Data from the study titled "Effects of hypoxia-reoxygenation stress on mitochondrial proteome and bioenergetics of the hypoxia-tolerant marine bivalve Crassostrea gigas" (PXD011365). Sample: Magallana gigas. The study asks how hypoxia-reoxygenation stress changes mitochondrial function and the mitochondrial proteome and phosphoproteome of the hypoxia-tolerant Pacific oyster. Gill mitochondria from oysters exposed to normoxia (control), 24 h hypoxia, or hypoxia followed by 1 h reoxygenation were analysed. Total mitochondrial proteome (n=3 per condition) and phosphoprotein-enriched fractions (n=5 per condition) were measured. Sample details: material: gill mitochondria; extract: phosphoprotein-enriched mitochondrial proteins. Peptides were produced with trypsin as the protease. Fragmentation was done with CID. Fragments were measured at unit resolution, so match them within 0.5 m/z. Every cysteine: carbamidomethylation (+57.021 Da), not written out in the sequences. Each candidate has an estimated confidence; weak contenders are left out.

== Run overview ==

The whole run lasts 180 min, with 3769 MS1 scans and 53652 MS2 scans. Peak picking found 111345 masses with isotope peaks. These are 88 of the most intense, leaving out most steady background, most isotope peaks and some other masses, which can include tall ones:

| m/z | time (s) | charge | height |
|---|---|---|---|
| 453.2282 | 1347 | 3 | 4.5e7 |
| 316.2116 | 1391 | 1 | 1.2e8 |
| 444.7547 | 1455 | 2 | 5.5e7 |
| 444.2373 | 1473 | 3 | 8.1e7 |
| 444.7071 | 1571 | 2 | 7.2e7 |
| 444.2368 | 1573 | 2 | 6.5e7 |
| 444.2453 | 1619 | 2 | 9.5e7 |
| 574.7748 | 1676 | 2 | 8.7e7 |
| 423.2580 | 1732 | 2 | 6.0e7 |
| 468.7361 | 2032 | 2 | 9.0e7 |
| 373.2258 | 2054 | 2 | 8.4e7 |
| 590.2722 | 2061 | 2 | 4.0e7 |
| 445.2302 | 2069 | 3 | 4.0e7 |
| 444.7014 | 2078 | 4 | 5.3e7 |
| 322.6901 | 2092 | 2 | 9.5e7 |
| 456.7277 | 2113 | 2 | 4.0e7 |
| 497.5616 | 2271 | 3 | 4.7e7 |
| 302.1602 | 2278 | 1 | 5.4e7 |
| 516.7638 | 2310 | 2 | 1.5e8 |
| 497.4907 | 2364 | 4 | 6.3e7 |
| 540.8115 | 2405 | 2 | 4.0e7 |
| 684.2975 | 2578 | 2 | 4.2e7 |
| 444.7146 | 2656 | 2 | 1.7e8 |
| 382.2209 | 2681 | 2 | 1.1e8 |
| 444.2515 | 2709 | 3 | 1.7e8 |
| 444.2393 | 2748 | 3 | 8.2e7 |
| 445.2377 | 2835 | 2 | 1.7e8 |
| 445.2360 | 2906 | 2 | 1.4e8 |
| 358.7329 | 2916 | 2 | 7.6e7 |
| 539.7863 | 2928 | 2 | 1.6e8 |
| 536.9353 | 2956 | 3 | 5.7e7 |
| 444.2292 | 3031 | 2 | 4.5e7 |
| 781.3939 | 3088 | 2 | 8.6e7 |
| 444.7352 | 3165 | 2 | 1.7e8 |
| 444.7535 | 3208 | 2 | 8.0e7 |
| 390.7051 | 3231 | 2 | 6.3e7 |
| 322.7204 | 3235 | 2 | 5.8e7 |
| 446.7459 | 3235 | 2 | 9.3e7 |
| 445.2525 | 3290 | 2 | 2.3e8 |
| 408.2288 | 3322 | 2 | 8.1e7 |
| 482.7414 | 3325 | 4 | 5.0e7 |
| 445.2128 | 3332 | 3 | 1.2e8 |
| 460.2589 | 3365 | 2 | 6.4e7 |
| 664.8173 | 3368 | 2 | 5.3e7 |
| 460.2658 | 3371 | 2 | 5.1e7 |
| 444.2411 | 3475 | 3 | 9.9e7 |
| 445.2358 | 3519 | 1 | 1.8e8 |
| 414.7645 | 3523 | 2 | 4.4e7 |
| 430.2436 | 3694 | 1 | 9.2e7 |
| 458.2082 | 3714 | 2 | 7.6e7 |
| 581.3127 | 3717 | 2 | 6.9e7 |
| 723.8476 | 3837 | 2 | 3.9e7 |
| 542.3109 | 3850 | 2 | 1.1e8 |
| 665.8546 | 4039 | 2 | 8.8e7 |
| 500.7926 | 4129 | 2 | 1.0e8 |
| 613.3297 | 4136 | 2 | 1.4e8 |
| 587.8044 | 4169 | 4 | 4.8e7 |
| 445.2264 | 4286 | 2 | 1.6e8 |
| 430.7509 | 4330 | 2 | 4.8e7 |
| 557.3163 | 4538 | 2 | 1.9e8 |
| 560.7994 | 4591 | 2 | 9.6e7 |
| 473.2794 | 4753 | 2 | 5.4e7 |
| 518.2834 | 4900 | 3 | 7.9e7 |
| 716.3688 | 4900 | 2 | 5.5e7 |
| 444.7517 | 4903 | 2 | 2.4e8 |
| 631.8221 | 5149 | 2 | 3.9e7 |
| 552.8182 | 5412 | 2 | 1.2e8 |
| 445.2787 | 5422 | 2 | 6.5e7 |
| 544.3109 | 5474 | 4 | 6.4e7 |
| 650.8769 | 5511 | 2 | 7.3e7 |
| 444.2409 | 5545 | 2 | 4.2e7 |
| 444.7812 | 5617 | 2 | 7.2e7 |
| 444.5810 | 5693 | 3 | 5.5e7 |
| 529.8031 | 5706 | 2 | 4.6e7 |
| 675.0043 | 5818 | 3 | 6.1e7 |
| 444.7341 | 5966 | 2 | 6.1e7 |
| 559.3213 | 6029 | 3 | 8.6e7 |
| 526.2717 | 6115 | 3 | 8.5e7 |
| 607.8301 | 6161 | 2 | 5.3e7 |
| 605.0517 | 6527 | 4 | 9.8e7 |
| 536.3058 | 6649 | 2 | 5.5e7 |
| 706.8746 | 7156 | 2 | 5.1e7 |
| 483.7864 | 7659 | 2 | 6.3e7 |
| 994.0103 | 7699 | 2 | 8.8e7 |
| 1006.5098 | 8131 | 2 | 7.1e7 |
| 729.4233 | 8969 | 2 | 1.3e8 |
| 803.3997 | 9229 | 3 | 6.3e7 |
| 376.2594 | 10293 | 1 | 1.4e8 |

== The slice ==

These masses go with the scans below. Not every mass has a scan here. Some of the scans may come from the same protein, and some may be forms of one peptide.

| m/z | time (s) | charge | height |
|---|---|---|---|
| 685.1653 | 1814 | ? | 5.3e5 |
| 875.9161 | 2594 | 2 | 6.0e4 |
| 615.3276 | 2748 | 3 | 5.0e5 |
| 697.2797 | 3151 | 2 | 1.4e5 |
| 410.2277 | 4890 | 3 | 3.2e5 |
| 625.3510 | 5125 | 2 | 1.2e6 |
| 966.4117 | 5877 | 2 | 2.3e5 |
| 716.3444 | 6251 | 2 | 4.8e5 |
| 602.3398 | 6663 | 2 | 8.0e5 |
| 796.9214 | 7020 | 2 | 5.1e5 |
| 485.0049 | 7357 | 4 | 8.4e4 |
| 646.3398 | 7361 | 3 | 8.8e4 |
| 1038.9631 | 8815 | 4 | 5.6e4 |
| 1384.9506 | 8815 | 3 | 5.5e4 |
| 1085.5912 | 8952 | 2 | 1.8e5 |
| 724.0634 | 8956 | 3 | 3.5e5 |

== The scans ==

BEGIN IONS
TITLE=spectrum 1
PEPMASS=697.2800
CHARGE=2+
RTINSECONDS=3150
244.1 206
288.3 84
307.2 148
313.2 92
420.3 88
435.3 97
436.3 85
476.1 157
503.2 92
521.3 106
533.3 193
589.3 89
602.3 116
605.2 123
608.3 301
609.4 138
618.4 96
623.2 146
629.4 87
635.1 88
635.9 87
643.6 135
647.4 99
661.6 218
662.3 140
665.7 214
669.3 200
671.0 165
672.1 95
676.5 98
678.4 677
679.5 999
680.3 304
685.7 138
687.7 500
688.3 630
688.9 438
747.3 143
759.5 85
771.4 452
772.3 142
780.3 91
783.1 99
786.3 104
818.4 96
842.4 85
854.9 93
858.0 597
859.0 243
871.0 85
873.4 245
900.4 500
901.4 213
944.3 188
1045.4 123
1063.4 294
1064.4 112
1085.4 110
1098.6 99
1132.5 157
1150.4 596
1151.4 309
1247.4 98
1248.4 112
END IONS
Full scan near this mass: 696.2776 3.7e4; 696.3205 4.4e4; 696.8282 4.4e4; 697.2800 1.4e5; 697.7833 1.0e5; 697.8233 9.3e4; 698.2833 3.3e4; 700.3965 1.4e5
Assignments:
- 688.3: precursor-H2O^2
- 1150.4: y9
- 900.4: y7
- 771.4: y6
- 1151.4: y9+i
- 608.3: y5
- 1063.4: y8
- 873.4: b7
- 901.4: y7+i
- 244.1: b2
- 1132.5: y9-H2O
- 476.1: b4-H2O
- 623.2: b5
- 772.3: y6+i
- 609.4: y5+i
- 605.2: b5-H2O
- 1045.4: y8-H2O
- 1064.4: y8+i
- 521.3: y4
- 786.3: b6
- 1247.4: b10
- 503.2: y4-H2O
Best hit: DQSYEYSDQMK
Reliability: very high, 99%
Protein: Lon protease homolog, mitochondrial (A0A8W8I0J4, Magallana gigas)

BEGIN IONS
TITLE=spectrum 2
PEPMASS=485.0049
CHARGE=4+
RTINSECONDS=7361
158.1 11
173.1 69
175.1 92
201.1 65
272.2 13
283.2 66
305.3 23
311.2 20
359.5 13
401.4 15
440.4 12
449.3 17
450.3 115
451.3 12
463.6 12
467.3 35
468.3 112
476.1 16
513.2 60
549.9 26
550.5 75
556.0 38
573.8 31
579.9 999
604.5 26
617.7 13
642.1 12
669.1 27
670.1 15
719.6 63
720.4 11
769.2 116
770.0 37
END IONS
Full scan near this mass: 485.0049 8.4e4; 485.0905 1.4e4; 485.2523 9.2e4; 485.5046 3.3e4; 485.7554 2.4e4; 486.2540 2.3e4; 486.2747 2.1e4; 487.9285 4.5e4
Assignments:
- 579.9: y15^3
- 769.2: y13^2
- 173.1: a2
- 201.1: b2
- 719.6: y12^2
- 513.2: y13^3
- 669.1: y11^2
- 604.5: y10^2
Best hit: SLAEVTEMIHMANLIHK
Reliability: high, 95%
Protein: Decaprenyl-diphosphate synthase subunit 2 (A0A8W8J4Z1, Magallana gigas)

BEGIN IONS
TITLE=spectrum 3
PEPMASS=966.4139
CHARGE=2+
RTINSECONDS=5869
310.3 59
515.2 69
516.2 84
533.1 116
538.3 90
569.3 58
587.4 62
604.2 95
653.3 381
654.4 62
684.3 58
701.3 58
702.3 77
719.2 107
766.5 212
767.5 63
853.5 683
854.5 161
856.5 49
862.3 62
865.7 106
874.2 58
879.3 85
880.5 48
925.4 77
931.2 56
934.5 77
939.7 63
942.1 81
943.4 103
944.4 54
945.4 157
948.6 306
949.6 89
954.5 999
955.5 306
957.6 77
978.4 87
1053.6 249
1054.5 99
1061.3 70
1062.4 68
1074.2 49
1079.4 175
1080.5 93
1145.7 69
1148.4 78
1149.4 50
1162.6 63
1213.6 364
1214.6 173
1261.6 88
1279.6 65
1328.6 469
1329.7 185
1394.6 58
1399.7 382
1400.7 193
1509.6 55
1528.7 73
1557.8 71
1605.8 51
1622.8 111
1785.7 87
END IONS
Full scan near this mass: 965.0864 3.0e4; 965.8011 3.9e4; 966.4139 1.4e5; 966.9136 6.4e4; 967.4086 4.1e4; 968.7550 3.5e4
Assignments:
- 954.5: y8
- 853.5: y7
- 1328.6: y11
- 1399.7: y12
- 653.3: y5
- 1213.6: y10
- 955.5: y8+i
- 1053.6: y9
- 766.5: y6
- 1400.7: y12+i
- 1329.7: y11+i
- 1079.4: b10
- 1214.6: y10+i
- 854.5: y7+i
- 533.1: b5
- 1622.8: b15
- 719.2: b7
- 865.7: y15^2
- 1054.5: y9+i
- 604.2: b6
- 1080.5: b10+i
- 538.3: y4
- 1261.6: b12-H2O
- 978.4: b9
- 1785.7: b16
- 879.3: b8
- 516.2: b5-NH3
- 1148.4: b11-H2O
- 702.3: b7-NH3
- 957.6: precursor-H2O^2
- 1528.7: y13
- 1061.3: b10-H2O
- 515.2: b5-H2O
- 1279.6: b12
- 767.5: y6+i
- 862.3: b8-NH3
- 654.4: y5+i
- 310.3: y2
- 1394.6: b13
- 701.3: b7-H2O
- 1509.6: b14
- 1605.8: b15-NH3
- 856.5: y15-H2O^2
- 880.5: b8+i
Best hit: SDSNEADCVTSLDDIYK
Reliability: very high, 99%
Protein: Lon protease homolog, mitochondrial (A0A8W8I0J4, Magallana gigas)

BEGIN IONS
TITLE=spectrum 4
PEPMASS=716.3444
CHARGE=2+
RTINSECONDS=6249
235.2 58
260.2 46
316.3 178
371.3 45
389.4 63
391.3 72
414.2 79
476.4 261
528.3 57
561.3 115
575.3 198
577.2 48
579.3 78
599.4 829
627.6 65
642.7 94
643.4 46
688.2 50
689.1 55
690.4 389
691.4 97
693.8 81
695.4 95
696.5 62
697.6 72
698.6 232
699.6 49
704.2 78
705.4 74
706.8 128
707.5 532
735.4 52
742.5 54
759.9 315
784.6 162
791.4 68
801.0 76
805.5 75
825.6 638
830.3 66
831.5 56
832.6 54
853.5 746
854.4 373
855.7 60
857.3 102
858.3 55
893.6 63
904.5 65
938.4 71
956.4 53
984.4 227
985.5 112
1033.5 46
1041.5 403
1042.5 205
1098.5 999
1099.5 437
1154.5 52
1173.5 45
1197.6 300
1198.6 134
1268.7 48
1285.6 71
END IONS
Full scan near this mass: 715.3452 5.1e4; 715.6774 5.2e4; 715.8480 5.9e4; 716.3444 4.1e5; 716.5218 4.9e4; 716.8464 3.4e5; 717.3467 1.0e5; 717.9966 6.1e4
Assignments:
- 1098.5: y10
- 599.4: y11^2
- 853.5: y7
- 707.5: precursor-H2O^2
- 1099.5: y10+i
- 1041.5: y9
- 690.4: y6
- 854.4: y7+i
- 1197.6: y11
- 476.4: y4
- 984.4: y8
- 1042.5: y9+i
- 575.3: y5
- 316.3: b3-H2O
- 1198.6: y11+i
- 561.3: b6-H2O
- 985.5: y8+i
- 857.3: b8
- 691.4: y6+i
- 642.7: y12^2
- 579.3: b6
- 391.3: b4
- 1285.6: b12
- 938.4: b9-H2O
- 389.4: y3
- 235.2: b2
- 858.3: b8+i
- 956.4: b9
- 1154.5: b11-H2O
- 260.2: y2
- 371.3: y3-H2O
Best hit: FSVGGMYDVSEIK
Reliability: very high, 99%
Protein: Lon protease homolog, mitochondrial (A0A8W8I0J4, Magallana gigas)

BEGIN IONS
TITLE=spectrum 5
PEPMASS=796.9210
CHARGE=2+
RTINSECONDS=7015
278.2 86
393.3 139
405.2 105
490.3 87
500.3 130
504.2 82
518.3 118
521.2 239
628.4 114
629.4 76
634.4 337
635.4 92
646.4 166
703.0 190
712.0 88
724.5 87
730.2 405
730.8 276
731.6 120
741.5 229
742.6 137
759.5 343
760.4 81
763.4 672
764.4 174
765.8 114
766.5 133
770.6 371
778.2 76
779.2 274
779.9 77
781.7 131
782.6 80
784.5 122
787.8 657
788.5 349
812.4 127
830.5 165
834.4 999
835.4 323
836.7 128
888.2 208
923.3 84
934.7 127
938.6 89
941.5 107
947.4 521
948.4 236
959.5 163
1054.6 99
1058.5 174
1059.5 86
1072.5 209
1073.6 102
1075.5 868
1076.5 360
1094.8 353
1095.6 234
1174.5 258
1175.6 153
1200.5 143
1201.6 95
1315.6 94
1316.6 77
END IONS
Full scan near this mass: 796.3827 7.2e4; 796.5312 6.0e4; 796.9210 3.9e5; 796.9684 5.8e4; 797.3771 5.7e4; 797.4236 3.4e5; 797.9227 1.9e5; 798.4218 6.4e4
Assignments:
- 834.4: y7
- 1075.5: y9
- 763.4: y6
- 787.8: precursor-H2O^2
- 947.4: y8
- 1076.5: y9+i
- 759.5: b7
- 634.4: y5
- 835.4: y7+i
- 1174.5: y10
- 521.2: y4
- 948.4: y8+i
- 741.5: b7-H2O
- 1072.5: b10
- 764.4: y6+i
- 1058.5: y9-NH3
- 646.4: b6
- 830.5: b8
- 959.5: b9
- 1175.6: y10+i
- 1200.5: b11
- 393.3: y3
- 742.6: b7-H2O+i
- 500.3: b5-H2O
- 812.4: b8-H2O
- 518.3: b5
- 628.4: b6-H2O
- 941.5: b9-H2O
- 1073.6: b10+i
- 1054.6: b10-H2O
- 1201.6: b11+i
- 1315.6: b12
- 635.4: y5+i
- 712.0: y12^2
- 490.3: a5
- 278.2: y2
- 1059.5: y9-NH3+i
- 504.2: y4-NH3
- 760.4: b7+i
- 1316.6: b12+i
Best hit: IGTFVQIAELQDMK
Reliability: very high, 99%
Protein: Lon protease homolog, mitochondrial (A0A8W8I0J4, Magallana gigas)

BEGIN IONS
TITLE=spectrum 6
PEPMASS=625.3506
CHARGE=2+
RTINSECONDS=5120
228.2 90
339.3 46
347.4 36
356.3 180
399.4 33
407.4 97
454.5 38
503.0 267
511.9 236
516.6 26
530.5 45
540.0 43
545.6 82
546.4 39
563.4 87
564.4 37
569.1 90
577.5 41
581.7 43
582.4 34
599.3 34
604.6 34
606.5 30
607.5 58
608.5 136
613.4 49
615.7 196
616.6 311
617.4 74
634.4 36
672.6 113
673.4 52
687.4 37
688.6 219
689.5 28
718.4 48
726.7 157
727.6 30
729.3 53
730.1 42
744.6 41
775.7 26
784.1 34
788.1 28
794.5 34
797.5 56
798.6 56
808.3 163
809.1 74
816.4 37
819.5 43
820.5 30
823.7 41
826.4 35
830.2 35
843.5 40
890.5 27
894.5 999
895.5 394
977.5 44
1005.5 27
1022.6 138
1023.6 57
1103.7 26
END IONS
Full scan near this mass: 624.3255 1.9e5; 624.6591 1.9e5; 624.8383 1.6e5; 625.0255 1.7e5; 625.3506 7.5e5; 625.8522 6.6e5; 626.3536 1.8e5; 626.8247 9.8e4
Assignments:
- 894.5: y8
- 895.5: y8+i
- 616.6: precursor-H2O^2
- 511.9: y9^2
- 356.3: b3
- 1022.6: y9
- 407.4: y3
- 228.2: b2
- 569.1: y10^2
- 563.4: y5
- 1023.6: y9+i
- 797.5: y7
- 339.3: b3-NH3
- 744.6: b7
- 843.5: b8
- 687.4: b6
- 564.4: y5+i
- 634.4: y6
- 826.4: b8-NH3
- 599.3: b5-NH3
- 1103.7: b10
Best hit: LNQPYAGVFLK
Reliability: very high, 99%
Protein: Lon protease homolog, mitochondrial (A0A8W8I0J4, Magallana gigas)

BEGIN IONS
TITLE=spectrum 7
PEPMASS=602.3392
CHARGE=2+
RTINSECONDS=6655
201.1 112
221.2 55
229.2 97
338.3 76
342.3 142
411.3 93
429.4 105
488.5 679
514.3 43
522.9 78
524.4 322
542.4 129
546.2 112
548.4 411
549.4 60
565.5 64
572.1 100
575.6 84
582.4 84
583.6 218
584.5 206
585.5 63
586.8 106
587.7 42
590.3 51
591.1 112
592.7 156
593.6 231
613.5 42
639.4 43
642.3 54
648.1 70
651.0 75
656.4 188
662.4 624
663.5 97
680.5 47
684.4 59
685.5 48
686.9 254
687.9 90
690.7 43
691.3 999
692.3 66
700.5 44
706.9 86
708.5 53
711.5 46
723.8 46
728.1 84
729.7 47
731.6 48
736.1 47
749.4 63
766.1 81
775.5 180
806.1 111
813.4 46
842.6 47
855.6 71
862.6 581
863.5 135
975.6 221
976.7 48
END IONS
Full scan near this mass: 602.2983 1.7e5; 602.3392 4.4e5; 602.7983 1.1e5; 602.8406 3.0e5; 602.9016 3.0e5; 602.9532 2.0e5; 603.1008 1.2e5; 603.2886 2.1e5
Assignments:
- 488.5: y8^2
- 662.4: y5
- 862.6: y7
- 548.4: y4
- 524.4: b5-H2O
- 593.6: precursor-H2O^2
- 975.6: y8
- 656.4: b6
- 775.5: y6
- 342.3: b3
- 863.5: y7+i
- 542.4: b5
- 201.1: a2
- 429.4: b4
- 663.5: y5+i
- 229.2: b2
- 411.3: b4-H2O
- 338.3: y2
- 549.4: y4+i
- 976.7: y8+i
- 639.4: b6-NH3
Best hit: DIISLNPIYR
Reliability: very high, 99%
Protein: Lon protease homolog, mitochondrial (A0A8W8I0J4, Magallana gigas)

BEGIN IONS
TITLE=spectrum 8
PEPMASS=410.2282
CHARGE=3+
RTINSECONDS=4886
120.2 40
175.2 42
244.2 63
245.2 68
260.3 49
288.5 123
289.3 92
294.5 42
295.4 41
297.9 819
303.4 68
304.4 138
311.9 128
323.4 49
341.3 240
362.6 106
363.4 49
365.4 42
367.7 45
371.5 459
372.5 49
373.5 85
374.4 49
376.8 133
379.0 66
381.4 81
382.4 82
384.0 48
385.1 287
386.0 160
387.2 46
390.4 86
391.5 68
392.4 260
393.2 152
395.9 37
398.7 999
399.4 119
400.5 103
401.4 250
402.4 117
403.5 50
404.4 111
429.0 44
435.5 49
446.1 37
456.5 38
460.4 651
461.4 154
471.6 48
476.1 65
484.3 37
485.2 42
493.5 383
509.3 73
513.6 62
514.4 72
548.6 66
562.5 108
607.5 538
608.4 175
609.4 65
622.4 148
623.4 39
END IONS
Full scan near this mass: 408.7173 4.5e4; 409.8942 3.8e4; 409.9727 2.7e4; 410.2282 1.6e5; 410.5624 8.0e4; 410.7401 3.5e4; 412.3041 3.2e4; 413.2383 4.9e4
Assignments:
- 460.4: y4
- 607.5: y5
- 493.5: y8^2
- 385.1: b6^2
- 608.4: y5+i
- 461.4: y4+i
- 622.4: b5
- 304.4: y5^2
- 311.9: b5^2
- 404.4: precursor-H2O^3
- 373.5: y3
- 381.4: b3
- 509.3: b4
- 244.2: b2
- 260.3: y2
- 120.2: immonium F
- 623.4: b5+i
Best hit: DQHQIFSIIK
Reliability: very high, 99%
Protein: Decaprenyl-diphosphate synthase subunit 2 (A0A8W8J4Z1, Magallana gigas)

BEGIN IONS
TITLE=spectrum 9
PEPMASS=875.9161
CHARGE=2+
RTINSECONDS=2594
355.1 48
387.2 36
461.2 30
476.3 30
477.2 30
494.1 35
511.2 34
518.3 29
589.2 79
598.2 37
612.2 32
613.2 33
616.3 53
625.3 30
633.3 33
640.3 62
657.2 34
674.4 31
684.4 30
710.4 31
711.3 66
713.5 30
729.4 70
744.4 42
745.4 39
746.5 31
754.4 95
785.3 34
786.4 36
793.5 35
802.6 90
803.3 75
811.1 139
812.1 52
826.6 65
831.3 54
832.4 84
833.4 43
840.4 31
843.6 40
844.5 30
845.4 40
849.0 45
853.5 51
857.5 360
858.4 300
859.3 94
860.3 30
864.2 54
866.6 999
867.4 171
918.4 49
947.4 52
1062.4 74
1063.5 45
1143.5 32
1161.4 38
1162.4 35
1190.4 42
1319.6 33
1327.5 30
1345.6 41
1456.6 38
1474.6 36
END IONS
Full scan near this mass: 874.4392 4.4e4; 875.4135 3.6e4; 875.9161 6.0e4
Assignments:
- 866.6: precursor-H2O^2
- 811.1: y14^2
- 754.4: y13^2
- 802.6: b14^2 or y14-NH3^2
- 832.4: y7
- 589.2: y5
- 803.3: b7
- 1062.4: y9
- 947.4: y8
- 918.4: b8
- 1063.5: y9+i
- 833.4: y7+i
- 1345.6: b12
- 1161.4: b10
- 1456.6: b13-H2O
- 387.2: y3-H2O
- 1474.6: b13
- 785.3: b7-H2O
- 1319.6: y11
- 1143.5: b10-H2O
- 1327.5: b12-H2O
- 518.3: y4
Best hit: ELGMEKDDKDAIEEK with an M+1 precursor
Reliability: very high, 99%
Protein: Lon protease homolog, mitochondrial (A0A8W8I0J4, Magallana gigas)

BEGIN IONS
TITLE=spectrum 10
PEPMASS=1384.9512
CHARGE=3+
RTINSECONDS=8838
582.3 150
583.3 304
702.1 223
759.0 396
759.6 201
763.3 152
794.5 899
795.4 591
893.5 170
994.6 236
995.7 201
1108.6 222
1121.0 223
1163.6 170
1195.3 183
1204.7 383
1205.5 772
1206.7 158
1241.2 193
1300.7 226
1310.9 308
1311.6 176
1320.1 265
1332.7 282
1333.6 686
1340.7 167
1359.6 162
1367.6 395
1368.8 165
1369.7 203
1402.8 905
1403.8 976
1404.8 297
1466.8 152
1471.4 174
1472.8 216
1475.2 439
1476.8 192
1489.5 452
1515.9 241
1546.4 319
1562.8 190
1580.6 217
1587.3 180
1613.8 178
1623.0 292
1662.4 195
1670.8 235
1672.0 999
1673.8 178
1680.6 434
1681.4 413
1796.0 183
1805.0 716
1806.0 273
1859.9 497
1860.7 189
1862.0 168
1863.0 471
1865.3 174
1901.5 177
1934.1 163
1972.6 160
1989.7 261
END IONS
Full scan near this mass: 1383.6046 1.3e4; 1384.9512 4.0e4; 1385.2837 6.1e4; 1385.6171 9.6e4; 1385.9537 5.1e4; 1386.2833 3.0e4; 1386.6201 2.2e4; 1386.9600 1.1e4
Assignments:
- 1403.8: y12+i
- 1402.8: y12
- 794.5: y6
- 795.4: y6+i
- 1489.5: b15
- 1475.2: b28^2
- 1680.6: b32^2
- 1204.7: y10
- 1332.7: y23^2
- 1989.7: y36^2 or b37^2
- 1515.9: y13
- 994.6: y8
- 702.1: y12^2
- 1580.6: b30^2
- 1673.8: b17
- 893.5: y7
- 582.3: y4
Best hit: SSQENPGDSEDGGDNPSWQGSQSQYLPTPLTVPDYFPR
Reliability: high, 90%
Protein: Lon protease homolog, mitochondrial (A0A8W8I0J4, Magallana gigas)

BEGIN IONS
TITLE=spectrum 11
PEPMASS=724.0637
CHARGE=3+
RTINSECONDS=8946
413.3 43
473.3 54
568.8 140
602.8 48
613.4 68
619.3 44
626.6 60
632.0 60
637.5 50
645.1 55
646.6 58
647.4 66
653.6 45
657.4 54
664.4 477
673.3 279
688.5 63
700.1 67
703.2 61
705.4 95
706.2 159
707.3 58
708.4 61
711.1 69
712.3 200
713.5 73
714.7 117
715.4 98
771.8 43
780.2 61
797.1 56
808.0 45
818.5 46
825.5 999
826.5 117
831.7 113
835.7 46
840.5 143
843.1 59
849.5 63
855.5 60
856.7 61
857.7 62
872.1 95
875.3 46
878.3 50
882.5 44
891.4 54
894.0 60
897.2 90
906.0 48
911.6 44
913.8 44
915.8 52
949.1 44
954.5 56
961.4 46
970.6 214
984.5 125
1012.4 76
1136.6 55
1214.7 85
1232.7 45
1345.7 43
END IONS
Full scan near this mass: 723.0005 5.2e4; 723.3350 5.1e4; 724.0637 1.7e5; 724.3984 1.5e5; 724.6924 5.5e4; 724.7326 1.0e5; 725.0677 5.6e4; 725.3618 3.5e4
Assignments:
- 825.5: y7
- 664.4: b13-H2O^2
- 673.3: b13^2
- 970.6: y18-H2O^2
- 840.5: y16-H2O^2
- 826.5: y7+i
- 715.4: b7-NH3
- 897.2: y17-H2O^2
- 1214.7: b12-H2O
- 613.4: y5
- 849.5: y16^2
- 473.3: b4
- 906.0: y17^2
- 961.4: b9
- 1232.7: b12
- 1345.7: b13
Best hit: VLFISTANDIGTIPDPLLDR
Reliability: high, 90%
Protein: Lon protease homolog, mitochondrial (A0A8W8I0J4, Magallana gigas)

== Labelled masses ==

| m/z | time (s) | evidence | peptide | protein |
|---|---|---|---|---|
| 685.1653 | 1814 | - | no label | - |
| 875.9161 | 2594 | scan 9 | ELGMEKDDKDAIEEK with an M+1 precursor | Lon protease homolog, mitochondrial (A0A8W8I0J4) |
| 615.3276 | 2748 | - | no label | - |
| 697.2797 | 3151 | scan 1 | DQSYEYSDQMK | Lon protease homolog, mitochondrial (A0A8W8I0J4) |
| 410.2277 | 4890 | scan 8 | DQHQIFSIIK | Decaprenyl-diphosphate synthase subunit 2 (A0A8W8J4Z1) |
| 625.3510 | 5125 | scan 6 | LNQPYAGVFLK | Lon protease homolog, mitochondrial (A0A8W8I0J4) |
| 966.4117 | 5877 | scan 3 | SDSNEADCVTSLDDIYK | Lon protease homolog, mitochondrial (A0A8W8I0J4) |
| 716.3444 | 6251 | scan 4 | FSVGGMYDVSEIK | Lon protease homolog, mitochondrial (A0A8W8I0J4) |
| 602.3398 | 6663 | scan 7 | DIISLNPIYR | Lon protease homolog, mitochondrial (A0A8W8I0J4) |
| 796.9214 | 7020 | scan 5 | IGTFVQIAELQDMK | Lon protease homolog, mitochondrial (A0A8W8I0J4) |
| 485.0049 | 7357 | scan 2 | SLAEVTEMIHMANLIHK | Decaprenyl-diphosphate synthase subunit 2 (A0A8W8J4Z1) |
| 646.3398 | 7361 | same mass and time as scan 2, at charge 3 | SLAEVTEMIHMANLIHK | Decaprenyl-diphosphate synthase subunit 2 (A0A8W8J4Z1) |
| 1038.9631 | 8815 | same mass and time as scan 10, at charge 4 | SSQENPGDSEDGGDNPSWQGSQSQYLPTPLTVPDYFPR | Lon protease homolog, mitochondrial (A0A8W8I0J4) |
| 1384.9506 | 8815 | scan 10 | SSQENPGDSEDGGDNPSWQGSQSQYLPTPLTVPDYFPR | Lon protease homolog, mitochondrial (A0A8W8I0J4) |
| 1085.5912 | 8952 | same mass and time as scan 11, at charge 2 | VLFISTANDIGTIPDPLLDR | Lon protease homolog, mitochondrial (A0A8W8I0J4) |
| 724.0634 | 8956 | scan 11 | VLFISTANDIGTIPDPLLDR | Lon protease homolog, mitochondrial (A0A8W8I0J4) |

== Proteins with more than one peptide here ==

- Scans 1, 3, 4, 5, 6, 7, 9, 10 and 11: 9 peptides of Lon protease homolog, mitochondrial (A0A8W8I0J4, Magallana gigas). These scans cover residues 107-144, 180-190, 192-222, 334-344, 356-365, 459-473, 600-612 and 687-706 of its 1007 residues.
- Scans 2 and 8: 2 peptides of Decaprenyl-diphosphate synthase subunit 2 (A0A8W8J4Z1, Magallana gigas). These scans cover residues 133-149 and 326-335 of its 380 residues.